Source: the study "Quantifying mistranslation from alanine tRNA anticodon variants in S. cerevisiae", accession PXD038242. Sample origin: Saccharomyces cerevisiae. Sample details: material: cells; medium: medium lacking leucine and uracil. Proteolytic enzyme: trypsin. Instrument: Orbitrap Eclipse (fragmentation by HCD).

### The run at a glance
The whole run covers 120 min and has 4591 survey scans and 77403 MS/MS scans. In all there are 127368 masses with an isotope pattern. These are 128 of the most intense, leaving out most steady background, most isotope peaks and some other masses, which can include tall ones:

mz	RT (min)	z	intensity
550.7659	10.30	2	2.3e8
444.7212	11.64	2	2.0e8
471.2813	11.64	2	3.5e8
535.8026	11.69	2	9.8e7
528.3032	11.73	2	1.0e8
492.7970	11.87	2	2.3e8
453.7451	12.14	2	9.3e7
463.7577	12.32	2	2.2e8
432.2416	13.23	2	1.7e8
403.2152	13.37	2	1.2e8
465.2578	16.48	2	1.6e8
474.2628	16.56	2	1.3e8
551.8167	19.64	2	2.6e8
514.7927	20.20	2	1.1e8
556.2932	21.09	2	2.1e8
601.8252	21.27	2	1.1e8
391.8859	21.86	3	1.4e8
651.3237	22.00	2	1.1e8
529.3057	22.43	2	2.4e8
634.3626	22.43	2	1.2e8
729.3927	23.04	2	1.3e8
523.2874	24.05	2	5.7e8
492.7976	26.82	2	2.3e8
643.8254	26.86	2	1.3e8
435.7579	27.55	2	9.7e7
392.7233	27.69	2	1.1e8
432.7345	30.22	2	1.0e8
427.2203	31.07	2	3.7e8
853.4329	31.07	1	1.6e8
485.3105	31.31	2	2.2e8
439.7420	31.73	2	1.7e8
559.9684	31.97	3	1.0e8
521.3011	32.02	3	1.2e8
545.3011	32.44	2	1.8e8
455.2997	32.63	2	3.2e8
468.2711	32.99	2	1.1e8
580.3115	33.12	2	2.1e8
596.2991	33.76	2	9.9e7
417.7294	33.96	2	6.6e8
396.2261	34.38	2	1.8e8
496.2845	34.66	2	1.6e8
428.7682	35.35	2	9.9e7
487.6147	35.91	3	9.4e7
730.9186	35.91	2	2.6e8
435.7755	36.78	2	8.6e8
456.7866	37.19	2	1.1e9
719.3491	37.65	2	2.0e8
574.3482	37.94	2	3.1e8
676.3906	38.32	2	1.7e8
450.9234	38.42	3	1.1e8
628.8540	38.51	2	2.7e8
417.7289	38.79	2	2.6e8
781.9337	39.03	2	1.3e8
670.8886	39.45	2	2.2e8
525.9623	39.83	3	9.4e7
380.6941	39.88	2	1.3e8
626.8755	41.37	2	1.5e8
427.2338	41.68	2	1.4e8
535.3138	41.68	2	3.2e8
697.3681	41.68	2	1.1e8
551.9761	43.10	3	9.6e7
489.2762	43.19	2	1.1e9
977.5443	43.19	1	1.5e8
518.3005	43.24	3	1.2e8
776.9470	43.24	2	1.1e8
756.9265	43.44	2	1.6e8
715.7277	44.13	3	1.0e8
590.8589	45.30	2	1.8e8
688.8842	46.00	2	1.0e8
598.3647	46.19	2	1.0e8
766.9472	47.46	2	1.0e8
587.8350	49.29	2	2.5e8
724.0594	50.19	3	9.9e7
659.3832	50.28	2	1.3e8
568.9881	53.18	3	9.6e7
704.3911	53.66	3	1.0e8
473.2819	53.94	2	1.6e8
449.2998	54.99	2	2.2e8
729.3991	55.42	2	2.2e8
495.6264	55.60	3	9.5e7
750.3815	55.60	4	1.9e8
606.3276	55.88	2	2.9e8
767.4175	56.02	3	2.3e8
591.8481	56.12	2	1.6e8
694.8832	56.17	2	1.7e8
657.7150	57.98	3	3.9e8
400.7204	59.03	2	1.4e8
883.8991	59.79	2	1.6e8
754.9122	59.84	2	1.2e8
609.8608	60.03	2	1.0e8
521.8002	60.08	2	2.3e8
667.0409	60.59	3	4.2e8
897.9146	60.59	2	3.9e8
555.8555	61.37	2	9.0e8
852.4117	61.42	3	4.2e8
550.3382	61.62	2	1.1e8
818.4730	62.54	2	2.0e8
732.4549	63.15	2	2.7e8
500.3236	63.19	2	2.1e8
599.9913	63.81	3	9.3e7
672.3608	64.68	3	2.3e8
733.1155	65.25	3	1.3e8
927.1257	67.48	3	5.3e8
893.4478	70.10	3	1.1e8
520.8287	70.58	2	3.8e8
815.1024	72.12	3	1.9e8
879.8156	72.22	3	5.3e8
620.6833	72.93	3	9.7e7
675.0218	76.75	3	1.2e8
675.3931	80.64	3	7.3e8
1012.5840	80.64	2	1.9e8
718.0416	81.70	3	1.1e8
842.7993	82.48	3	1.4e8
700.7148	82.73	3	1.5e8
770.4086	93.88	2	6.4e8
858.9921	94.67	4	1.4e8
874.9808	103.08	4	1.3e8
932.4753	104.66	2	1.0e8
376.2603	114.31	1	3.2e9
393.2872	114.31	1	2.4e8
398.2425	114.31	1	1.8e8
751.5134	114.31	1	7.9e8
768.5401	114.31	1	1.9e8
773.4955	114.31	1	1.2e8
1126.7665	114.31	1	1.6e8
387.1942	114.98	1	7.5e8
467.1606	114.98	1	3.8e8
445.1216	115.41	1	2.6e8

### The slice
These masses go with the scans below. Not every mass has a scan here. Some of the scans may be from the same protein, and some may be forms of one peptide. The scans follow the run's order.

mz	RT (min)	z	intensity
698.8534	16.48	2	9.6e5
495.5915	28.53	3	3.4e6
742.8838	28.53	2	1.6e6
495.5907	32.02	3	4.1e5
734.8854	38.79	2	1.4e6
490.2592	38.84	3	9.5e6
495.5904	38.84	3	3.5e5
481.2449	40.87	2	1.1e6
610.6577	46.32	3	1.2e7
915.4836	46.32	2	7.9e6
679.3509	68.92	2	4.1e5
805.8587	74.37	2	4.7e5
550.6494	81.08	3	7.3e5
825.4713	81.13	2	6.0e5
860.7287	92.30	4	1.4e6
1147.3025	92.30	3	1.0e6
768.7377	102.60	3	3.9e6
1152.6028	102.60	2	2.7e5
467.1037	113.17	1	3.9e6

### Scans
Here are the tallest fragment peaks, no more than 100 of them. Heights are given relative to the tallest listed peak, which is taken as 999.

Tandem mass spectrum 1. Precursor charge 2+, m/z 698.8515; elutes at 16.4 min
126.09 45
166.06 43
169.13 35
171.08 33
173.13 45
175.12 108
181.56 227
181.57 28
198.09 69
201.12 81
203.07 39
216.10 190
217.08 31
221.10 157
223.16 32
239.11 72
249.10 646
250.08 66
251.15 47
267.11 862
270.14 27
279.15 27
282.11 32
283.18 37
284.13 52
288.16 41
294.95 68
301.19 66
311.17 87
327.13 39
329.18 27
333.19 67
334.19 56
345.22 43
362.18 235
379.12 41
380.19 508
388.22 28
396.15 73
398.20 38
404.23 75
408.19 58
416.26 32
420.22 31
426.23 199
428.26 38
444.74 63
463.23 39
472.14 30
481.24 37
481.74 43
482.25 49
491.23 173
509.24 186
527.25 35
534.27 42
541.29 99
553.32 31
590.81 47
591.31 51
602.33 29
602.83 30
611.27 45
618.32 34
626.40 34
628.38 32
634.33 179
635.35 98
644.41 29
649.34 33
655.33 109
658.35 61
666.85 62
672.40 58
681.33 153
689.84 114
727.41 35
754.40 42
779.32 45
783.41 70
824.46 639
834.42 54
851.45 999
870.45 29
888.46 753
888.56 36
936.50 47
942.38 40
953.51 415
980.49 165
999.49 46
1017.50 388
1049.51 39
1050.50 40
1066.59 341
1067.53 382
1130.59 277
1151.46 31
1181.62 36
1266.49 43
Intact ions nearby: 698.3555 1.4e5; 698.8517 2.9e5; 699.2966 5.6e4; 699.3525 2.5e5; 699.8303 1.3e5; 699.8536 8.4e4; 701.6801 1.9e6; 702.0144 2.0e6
Ranked matches:
#1 EHIEPK[Acetyl]EM[Oxidation]K[Acetyl]R - probable, 90%
Identified fragments:
- 126.09: Imm-K(ac)-17
- 175.12: y1
- 239.11: a2
- 249.10: b2-18
- 267.11: b2
- 345.22: y2
- 362.18: b3-18
- 380.19: b3
- 428.26: y3-64
- 444.74: y6^2
- 481.24: a4
- 491.23: b4-18
- 509.24: b4
- 602.33: y9-64^2
- 602.83: y9-64^2 M+1
- 634.33: y9^2
- 666.85: parent-64^2
- 689.84: parent-18^2
- 727.41: y5-64
- 824.46: y6-64
- 870.45: y6-18
- 888.46: y6
- 953.51: y7-64
- 999.49: y7-18
- 1017.50: y7
- 1066.59: y8-64
- 1130.59: y8

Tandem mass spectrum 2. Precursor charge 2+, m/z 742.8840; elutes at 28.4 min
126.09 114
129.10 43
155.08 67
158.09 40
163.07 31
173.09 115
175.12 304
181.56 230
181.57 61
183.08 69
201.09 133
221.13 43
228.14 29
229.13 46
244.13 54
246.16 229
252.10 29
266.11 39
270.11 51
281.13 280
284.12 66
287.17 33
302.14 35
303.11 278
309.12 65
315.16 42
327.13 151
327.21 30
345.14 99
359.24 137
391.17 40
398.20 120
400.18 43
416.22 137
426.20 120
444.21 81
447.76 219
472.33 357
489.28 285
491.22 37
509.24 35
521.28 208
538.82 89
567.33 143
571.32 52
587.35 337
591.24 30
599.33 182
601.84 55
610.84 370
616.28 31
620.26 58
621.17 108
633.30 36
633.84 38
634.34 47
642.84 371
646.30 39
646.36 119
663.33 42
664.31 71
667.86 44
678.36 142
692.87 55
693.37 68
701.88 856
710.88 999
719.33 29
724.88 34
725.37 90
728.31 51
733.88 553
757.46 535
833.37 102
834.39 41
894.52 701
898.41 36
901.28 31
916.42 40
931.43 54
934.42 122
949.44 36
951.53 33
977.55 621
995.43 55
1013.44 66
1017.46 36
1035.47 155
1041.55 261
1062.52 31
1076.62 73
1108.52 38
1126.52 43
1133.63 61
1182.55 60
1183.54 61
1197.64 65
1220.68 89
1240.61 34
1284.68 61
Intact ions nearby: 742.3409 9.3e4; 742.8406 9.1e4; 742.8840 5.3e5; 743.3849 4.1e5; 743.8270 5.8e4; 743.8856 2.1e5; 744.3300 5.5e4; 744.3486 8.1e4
Ranked matches:
#1 EASGVM[Oxidation]HK[Acetyl]DLIAR - confident, 99%
Identified fragments:
- 126.09: Imm-K(ac)-17
- 158.09: y1-17
- 173.09: a2
- 175.12: y1
- 183.08: b2-18
- 201.09: b2
- 229.13: y2-17
- 244.13: int(SGV)
- 246.16: y2
- 270.11: b3-18
- 315.16: int(ASGV)
- 327.13: b4-18
- 345.14: b4
- 359.24: y3
- 391.17: int(SGVM[Oxidation])
- 416.22: a5
- 426.20: b5-18
- 444.21: b5
- 447.76: y7^2
- 472.33: y4
- 489.28: y8-64^2
- 521.28: y8^2
- 567.33: y10-64^2
- 587.35: y5
- 591.24: b6
- 599.33: y10^2
- 610.84: y11-64^2
- 633.84: y11-18^2
- 634.34: y11-18^2 M+1
- 642.84: y11^2
- 646.36: y12-64^2
- 664.31: b7-64
- 678.36: y12^2
- 710.88: parent-64^2
- 728.31: b7
- 733.88: parent-18^2
- 757.46: y6
- 894.52: y7
- 898.41: b8
- 949.44: b9-64
- 977.55: y8-64
- 995.43: b9-18
- 1013.44: b9
- 1041.55: y8
- 1062.52: b10-64
- 1076.62: y9-64
- 1108.52: b10-18
- 1126.52: b10
- 1197.64: y10
- 1220.68: y11-64
- 1284.68: y11

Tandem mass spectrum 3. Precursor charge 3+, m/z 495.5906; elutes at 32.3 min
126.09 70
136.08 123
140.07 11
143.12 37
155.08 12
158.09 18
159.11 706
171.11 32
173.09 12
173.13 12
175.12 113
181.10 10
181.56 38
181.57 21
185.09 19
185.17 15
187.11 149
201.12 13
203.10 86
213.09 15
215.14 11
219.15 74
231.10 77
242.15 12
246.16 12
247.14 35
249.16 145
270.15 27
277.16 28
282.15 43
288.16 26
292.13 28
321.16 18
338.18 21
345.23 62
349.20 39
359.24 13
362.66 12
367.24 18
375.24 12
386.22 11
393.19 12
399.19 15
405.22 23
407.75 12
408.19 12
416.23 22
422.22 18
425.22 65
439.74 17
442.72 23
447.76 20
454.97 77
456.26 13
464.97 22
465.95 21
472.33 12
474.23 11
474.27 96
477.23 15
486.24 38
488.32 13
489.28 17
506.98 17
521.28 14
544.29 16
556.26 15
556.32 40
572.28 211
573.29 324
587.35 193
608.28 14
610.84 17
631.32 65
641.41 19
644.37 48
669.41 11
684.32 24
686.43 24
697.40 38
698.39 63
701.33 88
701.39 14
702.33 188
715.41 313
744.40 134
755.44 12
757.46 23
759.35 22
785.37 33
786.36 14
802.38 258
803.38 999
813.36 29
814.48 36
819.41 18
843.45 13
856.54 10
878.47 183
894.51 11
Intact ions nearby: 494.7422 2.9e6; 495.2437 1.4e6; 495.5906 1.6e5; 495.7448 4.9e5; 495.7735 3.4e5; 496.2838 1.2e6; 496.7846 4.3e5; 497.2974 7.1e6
Same neutral mass as scan 2, at another charge, but 4 min later. Recurring here: scan 2's y2, y3, y4, y5, y6, y7, y7^2 and y8^2.
Ranked matches:
#1 EASGVM[Oxidation]HK[Acetyl]DLIAR - probable, 90%
Identified fragments:
- 126.09: Imm-K(ac)-17
- 143.12: Imm-K(ac)
- 158.09: y1-17
- 173.09: a2
- 175.12: y1
- 246.16: y2
- 359.24: y3
- 447.76: y7^2
- 472.33: y4
- 489.28: y8-64^2
- 521.28: y8^2
- 587.35: y5
- 757.46: y6
- 894.51: y7

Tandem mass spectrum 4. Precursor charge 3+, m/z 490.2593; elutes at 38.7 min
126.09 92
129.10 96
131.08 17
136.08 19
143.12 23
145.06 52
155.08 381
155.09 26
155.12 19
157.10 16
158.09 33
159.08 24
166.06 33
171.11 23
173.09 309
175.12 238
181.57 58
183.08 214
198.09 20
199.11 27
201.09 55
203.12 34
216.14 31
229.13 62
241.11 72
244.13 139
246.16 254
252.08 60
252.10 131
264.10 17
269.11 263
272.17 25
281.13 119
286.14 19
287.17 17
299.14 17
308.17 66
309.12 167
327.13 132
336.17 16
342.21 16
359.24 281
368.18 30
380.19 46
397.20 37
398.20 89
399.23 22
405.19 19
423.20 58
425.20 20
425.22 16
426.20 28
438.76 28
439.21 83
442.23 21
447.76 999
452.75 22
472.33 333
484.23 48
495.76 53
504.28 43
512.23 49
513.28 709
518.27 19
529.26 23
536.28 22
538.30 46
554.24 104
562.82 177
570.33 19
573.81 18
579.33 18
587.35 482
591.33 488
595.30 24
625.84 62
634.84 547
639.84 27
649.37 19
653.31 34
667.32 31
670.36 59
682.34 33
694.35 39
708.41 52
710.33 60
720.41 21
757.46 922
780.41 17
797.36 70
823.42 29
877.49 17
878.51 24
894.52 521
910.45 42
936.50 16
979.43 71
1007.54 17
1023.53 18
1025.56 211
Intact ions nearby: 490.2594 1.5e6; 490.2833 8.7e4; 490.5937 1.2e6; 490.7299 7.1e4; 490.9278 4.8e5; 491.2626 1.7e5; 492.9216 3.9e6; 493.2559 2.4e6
Relative to scan 3, the neutral mass is about 15.99 Da lighter. Recurring here: scan 3's y1, y2, y3, y4, y5, y6, y7 and y7^2. Moved by the same mass, divided by the ion's charge: that scan's y8^2 to 513.28.
Ranked matches:
#1 EASGVMHK[Acetyl]DLIAR - confident, 99%
Identified fragments:
- 126.09: Imm-K(ac)-17
- 129.10: int(GV-28)
- 131.08: int(AS-28)
- 143.12: Imm-K(ac)
- 145.06: int(SG)
- 157.10: int(GV)
- 158.09: y1-17
- 159.08: int(AS)
- 173.09: a2
- 175.12: y1
- 183.08: b2-18
- 201.09: b2
- 229.13: y2-17
- 241.11: int(MH-28)
- 244.13: int(SGV)
- 246.16: y2
- 269.11: int(MH)
- 286.14: int(K[Acetyl]D)
- 308.17: int(HK[Acetyl])
- 327.13: b4-18
- 342.21: y3-17
- 359.24: y3
- 368.18: int(VMH)
- 399.23: int(K[Acetyl]DL)
- 423.20: int(HK[Acetyl]D)
- 425.20: int(GVMH)
- 426.20: b5-18
- 438.76: y7-18^2
- 439.21: int(MHK[Acetyl])
- 447.76: y7^2
- 472.33: y4
- 504.28: y8-18^2
- 513.28: y8^2
- 536.28: int(HK[Acetyl]DL)
- 554.24: int(MHK[Acetyl]D)
- 562.82: y9^2
- 570.33: y5-17
- 587.35: y5
- 591.33: y10^2
- 625.84: y11-18^2
- 634.84: y11^2
- 670.36: y12^2
- 757.46: y6
- 877.49: y7-17
- 894.52: y7
- 979.43: b9-18
- 1007.54: y8-18
- 1025.56: y8

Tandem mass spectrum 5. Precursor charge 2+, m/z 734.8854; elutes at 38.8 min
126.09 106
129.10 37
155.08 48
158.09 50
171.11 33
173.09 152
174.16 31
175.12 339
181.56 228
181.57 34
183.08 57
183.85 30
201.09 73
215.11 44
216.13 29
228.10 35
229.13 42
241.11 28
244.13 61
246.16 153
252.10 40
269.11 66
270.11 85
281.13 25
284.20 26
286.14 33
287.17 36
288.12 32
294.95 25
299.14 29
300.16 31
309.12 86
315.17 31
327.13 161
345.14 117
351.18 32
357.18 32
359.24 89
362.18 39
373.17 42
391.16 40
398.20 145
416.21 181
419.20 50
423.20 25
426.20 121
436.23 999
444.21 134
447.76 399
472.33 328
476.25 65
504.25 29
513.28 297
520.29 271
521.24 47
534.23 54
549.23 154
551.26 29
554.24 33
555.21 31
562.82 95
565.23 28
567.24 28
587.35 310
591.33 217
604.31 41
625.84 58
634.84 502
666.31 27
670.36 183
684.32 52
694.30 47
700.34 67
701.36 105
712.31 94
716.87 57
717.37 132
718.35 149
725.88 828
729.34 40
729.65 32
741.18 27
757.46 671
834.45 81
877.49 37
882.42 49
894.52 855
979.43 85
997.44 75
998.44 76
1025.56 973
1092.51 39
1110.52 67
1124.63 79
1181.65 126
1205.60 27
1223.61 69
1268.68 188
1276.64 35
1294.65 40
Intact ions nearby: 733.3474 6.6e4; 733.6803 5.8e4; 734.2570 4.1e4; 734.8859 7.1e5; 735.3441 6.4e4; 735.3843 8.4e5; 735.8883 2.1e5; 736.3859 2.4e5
Same neutral mass as scan 4, in a different charge state and at about the same time. Shared peaks include scan 4's y7, y7^2, y8, y8^2, y9^2, y10^2, y11^2 and y12^2.
Ranked matches:
#1 EASGVMHK[Acetyl]DLIAR - confident, 99%
Identified fragments:
- 126.09: Imm-K(ac)-17
- 158.09: y1-17
- 173.09: a2
- 175.12: y1
- 183.08: b2-18
- 201.09: b2
- 229.13: y2-17
- 241.11: int(MH-28)
- 244.13: int(SGV)
- 246.16: y2
- 269.11: int(MH)
- 270.11: b3-18
- 286.14: int(K[Acetyl]D)
- 288.12: b3
- 315.17: int(ASGV)
- 327.13: b4-18
- 345.14: b4
- 359.24: y3
- 416.21: a5
- 423.20: int(HK[Acetyl]D)
- 426.20: b5-18
- 444.21: b5
- 447.76: y7^2
- 472.33: y4
- 513.28: y8^2
- 554.24: int(MHK[Acetyl]D)
- 562.82: y9^2
- 587.35: y5
- 591.33: y10^2
- 625.84: y11-18^2
- 634.84: y11^2
- 670.36: y12^2
- 684.32: a7
- 694.30: b7-18
- 712.31: b7
- 725.88: parent-18^2
- 757.46: y6
- 877.49: y7-17
- 882.42: b8
- 894.52: y7
- 979.43: b9-18
- 997.44: b9
- 998.44: b9 M+1
- 1025.56: y8
- 1092.51: b10-18
- 1110.52: b10
- 1124.63: y9
- 1181.65: y10
- 1205.60: b11-18
- 1223.61: b11
- 1268.68: y11
- 1276.64: b12-18
- 1294.65: b12

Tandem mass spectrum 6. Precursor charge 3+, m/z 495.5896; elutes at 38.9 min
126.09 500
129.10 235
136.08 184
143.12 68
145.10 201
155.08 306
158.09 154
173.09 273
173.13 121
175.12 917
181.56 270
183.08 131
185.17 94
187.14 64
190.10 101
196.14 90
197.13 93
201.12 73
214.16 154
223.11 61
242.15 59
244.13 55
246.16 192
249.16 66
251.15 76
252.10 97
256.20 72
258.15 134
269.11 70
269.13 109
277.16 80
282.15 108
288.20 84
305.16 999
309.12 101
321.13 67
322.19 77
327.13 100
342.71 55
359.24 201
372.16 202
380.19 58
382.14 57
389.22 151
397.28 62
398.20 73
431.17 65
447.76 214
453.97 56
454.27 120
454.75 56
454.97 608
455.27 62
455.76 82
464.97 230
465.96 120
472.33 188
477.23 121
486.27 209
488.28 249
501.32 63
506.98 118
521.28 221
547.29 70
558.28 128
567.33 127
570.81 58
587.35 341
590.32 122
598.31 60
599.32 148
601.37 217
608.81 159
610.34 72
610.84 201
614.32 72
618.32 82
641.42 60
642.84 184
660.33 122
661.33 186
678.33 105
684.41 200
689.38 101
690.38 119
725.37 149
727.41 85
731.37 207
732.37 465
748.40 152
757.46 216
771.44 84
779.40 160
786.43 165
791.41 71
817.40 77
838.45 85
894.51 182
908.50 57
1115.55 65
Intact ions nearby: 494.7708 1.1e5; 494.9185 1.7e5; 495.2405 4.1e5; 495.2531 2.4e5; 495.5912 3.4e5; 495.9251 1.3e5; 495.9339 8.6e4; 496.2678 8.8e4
Same precursor as scan 3, but 7 min later. Shared peaks include scan 3's y2, y3, y4, y5, y6, y7, y7^2 and y8^2.
Ranked matches:
#1 EASGVM[Oxidation]HK[Acetyl]DLIAR - confident, 99%
Identified fragments:
- 126.09: Imm-K(ac)-17
- 143.12: Imm-K(ac)
- 158.09: y1-17
- 173.09: a2
- 175.12: y1
- 183.08: b2-18
- 244.13: int(SGV)
- 246.16: y2
- 327.13: b4-18
- 359.24: y3
- 447.76: y7^2
- 472.33: y4
- 521.28: y8^2
- 567.33: y10-64^2
- 570.81: y9^2
- 587.35: y5
- 590.32: y10-18^2
- 599.32: y10^2
- 610.84: y11-64^2
- 642.84: y11^2
- 757.46: y6
- 894.51: y7

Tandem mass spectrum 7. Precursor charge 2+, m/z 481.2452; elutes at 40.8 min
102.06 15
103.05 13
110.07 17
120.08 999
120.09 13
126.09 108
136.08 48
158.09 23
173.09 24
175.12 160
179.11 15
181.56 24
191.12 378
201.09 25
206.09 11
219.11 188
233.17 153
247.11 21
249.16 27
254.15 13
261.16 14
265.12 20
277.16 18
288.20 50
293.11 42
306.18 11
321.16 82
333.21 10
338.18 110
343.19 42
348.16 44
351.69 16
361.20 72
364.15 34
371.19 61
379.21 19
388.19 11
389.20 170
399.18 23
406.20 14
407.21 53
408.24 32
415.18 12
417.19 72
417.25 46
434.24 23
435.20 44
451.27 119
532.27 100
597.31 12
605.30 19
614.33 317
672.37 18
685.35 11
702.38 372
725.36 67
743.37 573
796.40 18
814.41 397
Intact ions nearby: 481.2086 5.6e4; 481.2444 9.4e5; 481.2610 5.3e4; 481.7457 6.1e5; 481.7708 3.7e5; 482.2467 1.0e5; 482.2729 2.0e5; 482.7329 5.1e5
Ranked matches:
#1 FAEYIYR - confident, 99%
Identified fragments:
- 102.06: Imm-E
- 120.08: Imm-F
- 136.08: Imm-Y
- 158.09: y1-17
- 173.09: int(AE-28)
- 175.12: y1
- 191.12: a2
- 201.09: int(AE)
- 219.11: b2
- 249.16: int(YI-28)
- 265.12: int(EY-28)
- 277.16: int(YI)
- 293.11: int(EY)
- 321.16: y2-17
- 338.18: y2
- 348.16: b3
- 364.15: int(AEY)
- 388.19: int(EYI-18)
- 406.20: int(EYI)
- 434.24: y3-17
- 451.27: y3
- 597.31: y4-17
- 614.33: y4
- 725.36: y5-18
- 743.37: y5
- 796.40: y6-18
- 814.41: y6

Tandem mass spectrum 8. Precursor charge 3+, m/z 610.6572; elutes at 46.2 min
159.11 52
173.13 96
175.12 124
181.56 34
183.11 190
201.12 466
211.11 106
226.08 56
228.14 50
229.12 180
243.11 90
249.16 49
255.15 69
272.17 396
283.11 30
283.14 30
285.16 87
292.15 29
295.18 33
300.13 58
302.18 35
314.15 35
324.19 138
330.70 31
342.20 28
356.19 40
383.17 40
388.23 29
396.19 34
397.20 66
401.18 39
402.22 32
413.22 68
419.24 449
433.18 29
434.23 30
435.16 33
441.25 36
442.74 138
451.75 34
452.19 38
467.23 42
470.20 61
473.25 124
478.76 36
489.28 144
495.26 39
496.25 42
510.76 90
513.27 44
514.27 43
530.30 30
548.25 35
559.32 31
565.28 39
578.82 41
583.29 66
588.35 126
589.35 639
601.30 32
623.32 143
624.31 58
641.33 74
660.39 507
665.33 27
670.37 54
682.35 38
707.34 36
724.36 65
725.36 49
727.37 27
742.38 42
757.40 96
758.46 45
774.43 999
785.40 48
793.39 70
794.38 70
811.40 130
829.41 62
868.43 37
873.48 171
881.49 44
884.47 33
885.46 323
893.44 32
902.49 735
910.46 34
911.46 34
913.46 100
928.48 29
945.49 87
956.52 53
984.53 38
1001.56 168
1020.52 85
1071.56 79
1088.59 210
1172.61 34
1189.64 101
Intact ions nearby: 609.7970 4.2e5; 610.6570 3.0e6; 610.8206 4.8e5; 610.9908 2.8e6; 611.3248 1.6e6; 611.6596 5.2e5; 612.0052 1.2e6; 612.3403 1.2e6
Ranked matches:
#1 EVLGNQTSVQNAK[Acetyl]FPR - confident, 99%
Identified fragments:
- 175.12: y1
- 201.12: a2
- 211.11: b2-18
- 228.14: int(VQ)
- 229.12: b2
- 243.11: int(NQ)
- 255.15: y2-17
- 272.17: y2
- 285.16: int(LGN)
- 295.18: y4^2
- 300.13: int(GNQ)
- 314.15: int(QNA)
- 324.19: b3-18
- 330.70: y5^2
- 342.20: b3
- 356.19: int(NAK[Acetyl])
- 401.18: int(GNQT)
- 402.22: y3-17
- 413.22: int(LGNQ)
- 419.24: y3
- 451.75: y7^2
- 495.26: b5-18
- 513.27: b5
- 589.35: y4
- 623.32: b6-18
- 641.33: b6
- 660.39: y5
- 724.36: b7-18
- 742.38: b7
- 757.40: y6-17
- 774.43: y6
- 811.40: b8-18
- 829.41: b8
- 885.46: y7-17
- 902.49: y7
- 910.46: b9-18
- 928.48: b9
- 984.53: y8-17
- 1001.56: y8
- 1071.56: y9-17
- 1088.59: y9
- 1172.61: y10-17
- 1189.64: y10

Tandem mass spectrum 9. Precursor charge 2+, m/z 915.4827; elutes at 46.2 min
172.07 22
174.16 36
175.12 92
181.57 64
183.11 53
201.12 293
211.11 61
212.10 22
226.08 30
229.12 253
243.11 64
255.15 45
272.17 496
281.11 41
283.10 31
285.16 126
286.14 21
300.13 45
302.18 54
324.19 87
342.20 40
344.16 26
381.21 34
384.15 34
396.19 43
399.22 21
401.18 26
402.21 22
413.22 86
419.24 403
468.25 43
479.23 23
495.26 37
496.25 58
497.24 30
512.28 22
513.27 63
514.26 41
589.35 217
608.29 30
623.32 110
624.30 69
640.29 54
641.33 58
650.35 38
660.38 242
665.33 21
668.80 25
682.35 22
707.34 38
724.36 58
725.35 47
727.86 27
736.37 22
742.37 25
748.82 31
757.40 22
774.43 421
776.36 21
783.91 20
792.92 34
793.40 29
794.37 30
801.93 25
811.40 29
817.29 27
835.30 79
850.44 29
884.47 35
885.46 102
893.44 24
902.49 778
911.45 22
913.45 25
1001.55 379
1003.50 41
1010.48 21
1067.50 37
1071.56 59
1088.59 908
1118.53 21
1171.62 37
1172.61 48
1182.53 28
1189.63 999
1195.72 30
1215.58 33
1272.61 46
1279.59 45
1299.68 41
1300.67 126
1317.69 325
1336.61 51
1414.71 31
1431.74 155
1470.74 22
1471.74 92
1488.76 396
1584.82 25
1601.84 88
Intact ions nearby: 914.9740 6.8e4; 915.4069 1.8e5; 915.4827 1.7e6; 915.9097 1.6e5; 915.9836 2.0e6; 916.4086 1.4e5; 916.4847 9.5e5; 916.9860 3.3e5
The same neutral mass as scan 8, in a different charge state and at about the same time. The peaks in common include that scan's y3, y4, y5, y6, y7, y8, y9 and y10.
Ranked matches:
#1 EVLGNQTSVQNAK[Acetyl]FPR - confident, 99%
Identified fragments:
- 172.07: int(GN)
- 175.12: y1
- 201.12: a2
- 211.11: b2-18
- 229.12: b2
- 243.11: int(NQ)
- 255.15: y2-17
- 272.17: y2
- 285.16: int(LGN)
- 300.13: int(GNQ)
- 324.19: b3-18
- 342.20: b3
- 344.16: int(NQT)
- 381.21: b4-18
- 399.22: b4
- 401.18: int(GNQT)
- 402.21: y3-17
- 413.22: int(LGNQ)
- 419.24: y3
- 495.26: b5-18
- 496.25: b5-17
- 513.27: b5
- 589.35: y4
- 623.32: b6-18
- 624.30: b6-17
- 641.33: b6
- 650.35: y11-18^2
- 660.38: y5
- 724.36: b7-18
- 725.35: b7-17
- 736.37: y13-17^2
- 742.37: b7
- 757.40: y6-17
- 774.43: y6
- 792.92: y14-17^2
- 811.40: b8-18
- 885.46: y7-17
- 902.49: y7
- 911.45: b9-17
- 1001.55: y8
- 1071.56: y9-17
- 1088.59: y9
- 1171.62: y10-18
- 1172.61: y10-17
- 1189.63: y10
- 1299.68: y11-18
- 1300.67: y11-17
- 1317.69: y11
- 1414.71: y12-17
- 1431.74: y12
- 1470.74: y13-18
- 1471.74: y13-17
- 1488.76: y13
- 1584.82: y14-17
- 1601.84: y14

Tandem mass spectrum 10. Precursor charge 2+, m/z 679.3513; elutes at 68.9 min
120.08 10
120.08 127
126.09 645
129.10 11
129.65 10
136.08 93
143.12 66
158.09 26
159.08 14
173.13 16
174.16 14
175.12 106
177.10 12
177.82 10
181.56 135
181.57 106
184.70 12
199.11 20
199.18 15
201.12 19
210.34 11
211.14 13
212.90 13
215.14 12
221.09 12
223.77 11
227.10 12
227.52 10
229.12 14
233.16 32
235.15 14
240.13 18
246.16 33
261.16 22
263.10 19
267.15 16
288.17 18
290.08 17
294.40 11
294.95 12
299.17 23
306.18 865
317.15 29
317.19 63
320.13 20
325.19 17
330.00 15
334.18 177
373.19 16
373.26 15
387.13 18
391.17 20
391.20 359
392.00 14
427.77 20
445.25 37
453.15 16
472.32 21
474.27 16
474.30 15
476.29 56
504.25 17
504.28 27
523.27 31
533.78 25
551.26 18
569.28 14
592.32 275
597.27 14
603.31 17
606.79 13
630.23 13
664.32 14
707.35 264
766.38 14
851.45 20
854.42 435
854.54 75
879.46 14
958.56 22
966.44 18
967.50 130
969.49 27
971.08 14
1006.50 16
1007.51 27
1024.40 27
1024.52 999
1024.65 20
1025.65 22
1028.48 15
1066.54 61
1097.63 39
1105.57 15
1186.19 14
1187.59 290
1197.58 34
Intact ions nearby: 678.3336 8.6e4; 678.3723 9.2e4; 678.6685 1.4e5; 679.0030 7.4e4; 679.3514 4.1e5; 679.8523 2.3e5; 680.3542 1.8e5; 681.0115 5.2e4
Ranked matches:
#1 K[Acetyl]YGLFDFQAAR - confident, 99%
Identified fragments:
- 120.08: Imm-F
- 126.09: Imm-K(ac)-17
- 136.08: Imm-Y
- 143.12: a1
- 158.09: y1-17
- 175.12: y1
- 221.09: int(YG)
- 233.16: int(LF-28)
- 246.16: y2
- 261.16: int(LF)
- 263.10: int(FD)
- 306.18: a2
- 317.15: b2-17
- 317.19: y3
- 334.18: b2
- 373.19: b3-18
- 391.20: b3
- 445.25: y4
- 476.29: a4
- 504.25: y9-17^2
- 504.28: b4
- 592.32: y5
- 707.35: y6
- 766.38: b6
- 854.42: y7
- 967.50: y8
- 1024.52: y9
- 1187.59: y10

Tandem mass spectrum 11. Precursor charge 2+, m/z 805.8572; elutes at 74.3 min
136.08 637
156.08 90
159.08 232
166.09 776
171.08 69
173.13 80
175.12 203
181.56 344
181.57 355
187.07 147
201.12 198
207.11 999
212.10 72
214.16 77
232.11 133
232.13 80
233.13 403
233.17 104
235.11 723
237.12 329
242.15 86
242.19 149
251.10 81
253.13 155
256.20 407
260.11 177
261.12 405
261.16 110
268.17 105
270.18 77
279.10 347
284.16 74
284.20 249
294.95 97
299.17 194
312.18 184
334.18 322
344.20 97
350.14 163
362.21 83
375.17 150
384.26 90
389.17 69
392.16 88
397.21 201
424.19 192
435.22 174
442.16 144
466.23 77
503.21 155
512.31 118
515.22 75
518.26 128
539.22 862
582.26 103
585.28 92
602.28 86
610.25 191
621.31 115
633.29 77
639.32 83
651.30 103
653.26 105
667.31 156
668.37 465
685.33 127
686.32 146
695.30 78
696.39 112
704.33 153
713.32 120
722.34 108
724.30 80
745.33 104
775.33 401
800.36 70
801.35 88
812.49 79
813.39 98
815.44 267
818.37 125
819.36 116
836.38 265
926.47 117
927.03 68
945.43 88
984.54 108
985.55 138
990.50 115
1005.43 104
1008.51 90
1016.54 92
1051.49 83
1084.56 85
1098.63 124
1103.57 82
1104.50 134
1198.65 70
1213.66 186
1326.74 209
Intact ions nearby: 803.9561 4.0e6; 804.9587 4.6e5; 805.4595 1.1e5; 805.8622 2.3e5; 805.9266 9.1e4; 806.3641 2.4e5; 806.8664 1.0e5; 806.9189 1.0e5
Ranked matches:
#1 SFVTTDANPYYDAF - confident, 99%
Identified fragments:
- 136.08: Imm-Y
- 166.09: y1
- 207.11: a2
- 235.11: b2
- 237.12: y2
- 334.18: b3
- 350.14: int(YDA)
- 375.17: int(NPY)
- 389.17: int(TTDA)
- 424.19: int(PYY)
- 435.22: b4
- 442.16: int(YYD)
- 515.22: y4
- 518.26: b5-18
- 539.22: int(PYYD)
- 610.25: int(PYYDA)
- 633.29: b6-18
- 651.30: b6
- 704.33: b7-18
- 722.34: b7
- 775.33: y6
- 818.37: b8-18
- 819.36: b8-17
- 836.38: b8

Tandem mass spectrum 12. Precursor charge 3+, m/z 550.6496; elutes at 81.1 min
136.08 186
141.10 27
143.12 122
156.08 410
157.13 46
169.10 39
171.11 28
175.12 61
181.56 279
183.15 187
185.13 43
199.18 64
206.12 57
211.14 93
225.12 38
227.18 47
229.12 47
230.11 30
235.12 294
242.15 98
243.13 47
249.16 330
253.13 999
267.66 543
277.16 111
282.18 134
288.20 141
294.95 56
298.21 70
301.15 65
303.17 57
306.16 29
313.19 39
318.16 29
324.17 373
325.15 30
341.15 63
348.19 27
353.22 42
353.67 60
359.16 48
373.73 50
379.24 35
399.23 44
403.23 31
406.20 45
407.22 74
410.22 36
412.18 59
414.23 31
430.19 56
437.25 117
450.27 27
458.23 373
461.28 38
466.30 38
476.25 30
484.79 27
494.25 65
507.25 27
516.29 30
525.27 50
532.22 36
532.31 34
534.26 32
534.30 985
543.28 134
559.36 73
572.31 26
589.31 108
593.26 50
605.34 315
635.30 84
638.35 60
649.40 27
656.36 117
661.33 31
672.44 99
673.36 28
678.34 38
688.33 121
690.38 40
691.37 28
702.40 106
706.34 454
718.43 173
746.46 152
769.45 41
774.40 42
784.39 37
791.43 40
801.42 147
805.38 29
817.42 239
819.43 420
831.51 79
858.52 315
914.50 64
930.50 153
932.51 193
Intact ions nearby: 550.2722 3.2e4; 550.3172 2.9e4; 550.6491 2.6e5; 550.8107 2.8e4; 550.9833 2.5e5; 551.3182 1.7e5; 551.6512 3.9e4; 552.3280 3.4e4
Ranked matches:
#1 YIETQALLLAPIAPH - confident, 99%
Identified fragments:
- 136.08: Imm-Y
- 141.10: int(AP-28)
- 156.08: y1
- 157.13: int(AL-28)
- 169.10: int(AP)
- 183.15: int(PI-28)
- 185.13: int(AL)
- 199.18: int(LL-28)
- 211.14: int(PI)
- 225.12: int(IE-18)
- 227.18: int(LL)
- 230.11: int(TQ)
- 235.12: y2-18
- 243.13: int(IE)
- 249.16: a2
- 253.13: y2
- 267.66: y5^2
- 277.16: b2
- 282.18: int(LAP)
- 298.21: int(ALL)
- 301.15: int(TQA)
- 303.17: y6^2
- 306.16: y3-18
- 313.19: int(QAL)
- 324.17: y3
- 341.15: int(ETQ-18)
- 353.22: int(APIA)
- 359.16: int(ETQ)
- 379.24: int(PIAP)
- 406.20: b3
- 414.23: int(TQAL)
- 430.19: int(ETQA)
- 437.25: y4
- 507.25: b4
- 534.30: y5
- 605.34: y6
- 635.30: b5
- 678.34: a6
- 688.33: b6-18
- 706.34: b6
- 718.43: y7
- 791.43: a7
- 801.42: b7-18
- 819.43: b7
- 831.51: y8
- 914.50: b8-18
- 932.51: b8

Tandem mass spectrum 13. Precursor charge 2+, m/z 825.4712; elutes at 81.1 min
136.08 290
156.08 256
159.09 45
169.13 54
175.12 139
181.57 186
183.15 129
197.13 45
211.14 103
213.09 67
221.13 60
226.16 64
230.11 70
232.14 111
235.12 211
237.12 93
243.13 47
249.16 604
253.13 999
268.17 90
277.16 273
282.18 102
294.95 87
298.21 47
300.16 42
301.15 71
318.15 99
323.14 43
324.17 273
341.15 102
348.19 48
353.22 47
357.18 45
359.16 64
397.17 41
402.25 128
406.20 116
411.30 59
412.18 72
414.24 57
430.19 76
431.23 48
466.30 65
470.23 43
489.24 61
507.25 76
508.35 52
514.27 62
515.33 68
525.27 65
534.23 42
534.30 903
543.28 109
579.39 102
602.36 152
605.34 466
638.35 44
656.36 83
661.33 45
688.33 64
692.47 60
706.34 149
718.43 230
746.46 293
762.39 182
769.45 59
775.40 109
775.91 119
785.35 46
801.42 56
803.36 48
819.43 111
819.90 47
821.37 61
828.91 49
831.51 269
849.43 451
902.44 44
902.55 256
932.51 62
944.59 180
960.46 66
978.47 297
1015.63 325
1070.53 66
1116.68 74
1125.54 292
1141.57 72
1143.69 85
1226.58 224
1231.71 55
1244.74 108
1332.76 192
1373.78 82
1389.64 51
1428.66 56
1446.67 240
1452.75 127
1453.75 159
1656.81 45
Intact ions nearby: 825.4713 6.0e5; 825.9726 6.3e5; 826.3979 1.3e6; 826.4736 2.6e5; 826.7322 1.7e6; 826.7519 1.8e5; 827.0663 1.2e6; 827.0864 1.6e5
The same neutral mass as scan 12, in a different charge state and at about the same time. The peaks in common include scan 12's b8, y1, y2, y3, y5, y6, y7 and y8.
Ranked matches:
#1 YIETQALLLAPIAPH - confident, 99%
Identified fragments:
- 136.08: Imm-Y
- 156.08: y1
- 183.15: int(PI-28)
- 211.14: int(PI)
- 230.11: int(TQ)
- 235.12: y2-18
- 243.13: int(IE)
- 249.16: a2
- 253.13: y2
- 277.16: b2
- 282.18: int(LAP)
- 298.21: int(ALL)
- 301.15: int(TQA)
- 324.17: y3
- 341.15: int(ETQ-18)
- 353.22: int(APIA)
- 359.16: int(ETQ)
- 406.20: b3
- 411.30: int(ALLL)
- 414.24: int(TQAL)
- 430.19: int(ETQA)
- 489.24: b4-18
- 507.25: b4
- 534.30: y5
- 605.34: y6
- 688.33: b6-18
- 706.34: b6
- 718.43: y7
- 801.42: b7-18
- 819.43: b7
- 831.51: y8
- 932.51: b8
- 944.59: y9
- 1015.63: y10
- 1143.69: y11
- 1244.74: y12
- 1373.78: y13

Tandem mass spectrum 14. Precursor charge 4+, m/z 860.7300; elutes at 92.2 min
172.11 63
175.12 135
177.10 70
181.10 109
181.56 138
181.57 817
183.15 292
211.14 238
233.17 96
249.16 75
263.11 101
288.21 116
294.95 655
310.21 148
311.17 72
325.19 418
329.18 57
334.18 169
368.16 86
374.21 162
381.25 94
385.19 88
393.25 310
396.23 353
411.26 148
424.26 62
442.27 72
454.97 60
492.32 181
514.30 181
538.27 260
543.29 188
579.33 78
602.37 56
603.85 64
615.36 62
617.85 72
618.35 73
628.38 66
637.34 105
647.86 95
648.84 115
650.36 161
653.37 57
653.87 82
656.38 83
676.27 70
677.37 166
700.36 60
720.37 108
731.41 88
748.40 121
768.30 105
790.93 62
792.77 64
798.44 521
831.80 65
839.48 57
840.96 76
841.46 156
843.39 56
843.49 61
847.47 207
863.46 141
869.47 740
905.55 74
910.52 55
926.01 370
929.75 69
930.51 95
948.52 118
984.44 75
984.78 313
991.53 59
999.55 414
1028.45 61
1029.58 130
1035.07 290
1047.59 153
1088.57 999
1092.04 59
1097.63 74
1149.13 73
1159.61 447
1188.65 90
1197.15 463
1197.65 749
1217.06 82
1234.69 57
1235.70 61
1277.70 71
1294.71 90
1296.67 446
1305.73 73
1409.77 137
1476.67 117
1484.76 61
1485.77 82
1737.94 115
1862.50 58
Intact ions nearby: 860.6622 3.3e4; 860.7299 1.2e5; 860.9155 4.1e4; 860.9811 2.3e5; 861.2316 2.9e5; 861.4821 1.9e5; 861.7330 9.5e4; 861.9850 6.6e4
Ranked matches:
#1 GFYK[Acetyl]PIVTVPGK[Acetyl]AFIGTK[Acetyl]IHAPQSVYPELR - probable, 90%
Identified fragments:
- 175.12: y1
- 177.10: a2
- 183.15: int(PI-28)
- 211.14: int(PI)
- 288.21: y2
- 310.21: int(PIV)
- 311.17: int(GTK[Acetyl]-18)
- 325.19: int(PGK[Acetyl])
- 329.18: int(GTK[Acetyl])
- 334.18: int(YK[Acetyl])
- 368.16: b3
- 381.25: int(K[Acetyl]PI)
- 396.23: int(PGK[Acetyl]A)
- 411.26: int(PIVT)
- 424.26: int(VPGK[Acetyl])
- 442.27: int(IGTK[Acetyl])
- 514.30: y4
- 538.27: b4
- 543.29: int(PGK[Acetyl]AF)
- 648.84: y11^2
- 656.38: int(PGK[Acetyl]AFI)
- 677.37: y5
- 748.40: b6
- 798.44: y21^3
- 840.96: y14^2
- 847.47: b7
- 863.46: y7
- 869.47: y15^2
- 926.01: y16^2
- 930.51: b8-18
- 948.52: b8
- 991.53: y8
- 999.55: y17^2
- 1029.58: b9-18
- 1035.07: y18^2
- 1047.59: b9
- 1088.57: y9
- 1159.61: y10
- 1188.65: y21-17^2
- 1197.15: y21^2
- 1197.65: y21^2 M+1
- 1296.67: y11
- 1737.94: y15

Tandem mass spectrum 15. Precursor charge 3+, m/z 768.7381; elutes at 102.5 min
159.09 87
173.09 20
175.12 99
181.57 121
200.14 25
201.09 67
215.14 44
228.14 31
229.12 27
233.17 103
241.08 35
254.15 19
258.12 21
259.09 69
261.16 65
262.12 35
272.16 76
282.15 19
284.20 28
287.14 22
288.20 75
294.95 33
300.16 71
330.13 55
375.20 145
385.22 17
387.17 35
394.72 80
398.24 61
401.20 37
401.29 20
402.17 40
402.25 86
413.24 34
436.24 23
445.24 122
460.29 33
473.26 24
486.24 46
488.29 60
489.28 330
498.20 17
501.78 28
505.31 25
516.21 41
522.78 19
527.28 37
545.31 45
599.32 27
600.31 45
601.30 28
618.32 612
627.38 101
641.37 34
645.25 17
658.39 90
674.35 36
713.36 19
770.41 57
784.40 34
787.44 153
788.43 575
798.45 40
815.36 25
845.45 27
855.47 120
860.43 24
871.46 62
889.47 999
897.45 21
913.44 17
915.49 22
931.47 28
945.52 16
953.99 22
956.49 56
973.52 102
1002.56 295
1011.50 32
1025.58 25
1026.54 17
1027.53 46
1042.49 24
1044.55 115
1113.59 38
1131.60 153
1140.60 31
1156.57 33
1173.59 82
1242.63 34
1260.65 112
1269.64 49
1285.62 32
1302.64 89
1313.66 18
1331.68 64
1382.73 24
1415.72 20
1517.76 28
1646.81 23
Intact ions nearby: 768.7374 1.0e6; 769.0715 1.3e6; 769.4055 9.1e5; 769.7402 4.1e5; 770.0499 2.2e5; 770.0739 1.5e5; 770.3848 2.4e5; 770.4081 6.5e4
Ranked matches:
#1 LFNLK[Acetyl]EWAEEITK[Acetyl]ESNLR - probable, 90%
Identified fragments:
- 159.09: Imm-W
- 173.09: int(AE-28)
- 175.12: y1
- 200.14: int(NL-28)
- 201.09: int(AE)
- 215.14: int(IT)
- 228.14: int(NL)
- 233.17: a2
- 241.08: int(EE-18)
- 254.15: int(TK[Acetyl]-18)
- 258.12: int(WA)
- 259.09: int(EE)
- 261.16: b2
- 262.12: int(FN)
- 272.16: int(TK[Acetyl])
- 282.15: int(K[Acetyl]E-18)
- 284.20: int(LK[Acetyl])
- 288.20: y2
- 300.16: int(K[Acetyl]E)
- 330.13: int(AEE)
- 375.20: b3
- 385.22: y3-17
- 387.17: int(EWA)
- 394.72: y6^2
- 398.24: int(NLK[Acetyl])
- 401.20: int(TK[Acetyl]E)
- 402.25: y3
- 413.24: int(LK[Acetyl]E)
- 436.24: y7-18^2
- 445.24: y7^2
- 460.29: a4
- 486.24: int(K[Acetyl]EW)
- 488.29: b4
- 489.28: y4
- 501.78: y8^2
- 516.21: int(EWAE)
- 522.78: b8^2
- 527.28: int(NLK[Acetyl]E)
- 545.31: int(FNLK[Acetyl])
- 599.32: int(LK[Acetyl]EW)
- 600.31: y5-18
- 618.32: y5
- 641.37: b5-17
- 658.39: b5
- 770.41: b6-17
- 787.44: b6
- 788.43: y6
- 871.46: y7-18
- 889.47: y7
- 945.52: a7
- 956.49: b7-17
- 973.52: b7
- 1002.56: y8
- 1026.54: b8-18
- 1027.53: b8-17
- 1044.55: b8
- 1113.59: y9-18
- 1131.60: y9
- 1156.57: b9-17
- 1173.59: b9
- 1242.63: y10-18
- 1260.65: y10
- 1285.62: b10-17
- 1302.64: b10
- 1313.66: y11-18
- 1331.68: y11
- 1415.72: b11
- 1517.76: y12
- 1646.81: y13

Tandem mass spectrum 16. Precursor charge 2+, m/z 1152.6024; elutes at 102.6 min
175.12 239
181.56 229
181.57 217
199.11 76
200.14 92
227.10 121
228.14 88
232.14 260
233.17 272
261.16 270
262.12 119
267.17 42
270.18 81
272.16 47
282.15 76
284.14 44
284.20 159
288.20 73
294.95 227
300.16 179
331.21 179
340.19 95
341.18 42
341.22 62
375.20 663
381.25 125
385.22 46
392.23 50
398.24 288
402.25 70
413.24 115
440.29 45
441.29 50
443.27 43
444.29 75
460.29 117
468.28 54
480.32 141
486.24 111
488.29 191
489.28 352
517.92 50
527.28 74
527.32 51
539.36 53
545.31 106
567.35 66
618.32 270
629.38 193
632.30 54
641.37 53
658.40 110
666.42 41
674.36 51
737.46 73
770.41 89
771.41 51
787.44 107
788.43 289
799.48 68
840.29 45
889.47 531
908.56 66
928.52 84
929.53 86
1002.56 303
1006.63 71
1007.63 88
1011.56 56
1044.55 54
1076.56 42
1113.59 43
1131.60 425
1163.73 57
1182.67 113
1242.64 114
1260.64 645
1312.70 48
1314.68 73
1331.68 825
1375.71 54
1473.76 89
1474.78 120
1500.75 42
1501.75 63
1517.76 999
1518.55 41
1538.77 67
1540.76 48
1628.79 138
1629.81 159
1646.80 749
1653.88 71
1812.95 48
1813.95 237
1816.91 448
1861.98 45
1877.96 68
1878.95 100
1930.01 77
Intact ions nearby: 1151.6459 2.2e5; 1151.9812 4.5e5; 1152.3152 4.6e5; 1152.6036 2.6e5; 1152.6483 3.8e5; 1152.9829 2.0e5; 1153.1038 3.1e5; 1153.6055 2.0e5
Same neutral mass as scan 15, at another charge and at about the same time. Shared peaks include that scan's y6, y7, y8, y9, y10, y11, y12 and y13.
Ranked matches:
#1 LFNLK[Acetyl]EWAEEITK[Acetyl]ESNLR - probable, 90%
Identified fragments:
- 175.12: y1
- 200.14: int(NL-28)
- 228.14: int(NL)
- 233.17: a2
- 261.16: b2
- 262.12: int(FN)
- 272.16: int(TK[Acetyl])
- 282.15: int(K[Acetyl]E-18)
- 284.20: int(LK[Acetyl])
- 288.20: y2
- 300.16: int(K[Acetyl]E)
- 375.20: b3
- 385.22: y3-17
- 398.24: int(NLK[Acetyl])
- 402.25: y3
- 413.24: int(LK[Acetyl]E)
- 460.29: a4
- 486.24: int(K[Acetyl]EW)
- 488.29: b4
- 489.28: y4
- 527.28: int(NLK[Acetyl]E)
- 545.31: int(FNLK[Acetyl])
- 618.32: y5
- 641.37: b5-17
- 658.40: b5
- 770.41: b6-17
- 771.41: y6-17
- 787.44: b6
- 788.43: y6
- 889.47: y7
- 1002.56: y8
- 1044.55: b8
- 1113.59: y9-18
- 1131.60: y9
- 1242.64: y10-18
- 1260.64: y10
- 1331.68: y11
- 1517.76: y12
- 1628.79: y13-18
- 1646.80: y13
- 1816.91: y14
- 1930.01: y15

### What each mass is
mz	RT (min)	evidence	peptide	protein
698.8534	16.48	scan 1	EHIEPK[Acetyl]EM[Oxidation]K[Acetyl]R	CDC60
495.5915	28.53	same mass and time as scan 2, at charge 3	EASGVM[Oxidation]HK[Acetyl]DLIAR	CDC60
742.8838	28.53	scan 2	EASGVM[Oxidation]HK[Acetyl]DLIAR	CDC60
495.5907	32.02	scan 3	EASGVM[Oxidation]HK[Acetyl]DLIAR	CDC60
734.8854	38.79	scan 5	EASGVMHK[Acetyl]DLIAR	CDC60
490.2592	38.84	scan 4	EASGVMHK[Acetyl]DLIAR	CDC60
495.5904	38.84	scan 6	EASGVM[Oxidation]HK[Acetyl]DLIAR	CDC60
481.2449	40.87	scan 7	FAEYIYR	CDC60
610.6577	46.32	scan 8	EVLGNQTSVQNAK[Acetyl]FPR	CDC60
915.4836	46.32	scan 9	EVLGNQTSVQNAK[Acetyl]FPR	CDC60
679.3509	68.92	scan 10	K[Acetyl]YGLFDFQAAR	CDC60
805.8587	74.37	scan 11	SFVTTDANPYYDAF	CDC60
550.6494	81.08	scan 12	YIETQALLLAPIAPH	CDC60
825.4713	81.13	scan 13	YIETQALLLAPIAPH	CDC60
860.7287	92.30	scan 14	GFYK[Acetyl]PIVTVPGK[Acetyl]AFIGTK[Acetyl]IHAPQSVYPELR	CDC60
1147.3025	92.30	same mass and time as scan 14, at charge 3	GFYK[Acetyl]PIVTVPGK[Acetyl]AFIGTK[Acetyl]IHAPQSVYPELR	CDC60
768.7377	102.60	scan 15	LFNLK[Acetyl]EWAEEITK[Acetyl]ESNLR	CDC60
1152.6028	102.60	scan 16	LFNLK[Acetyl]EWAEEITK[Acetyl]ESNLR	CDC60
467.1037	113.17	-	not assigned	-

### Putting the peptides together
- Scans 1, 2, 3, 4, 5, 6, 7, 8, 9, 10, 11, 12, 13, 14, 15 and 16: 9 peptides of Leucine--tRNA ligase, cytoplasmic (CDC60, P26637). These scans cover residues 218-231, 364-393, 780-797, 834-844, 849-899 and 984-993 of its 1090 residues.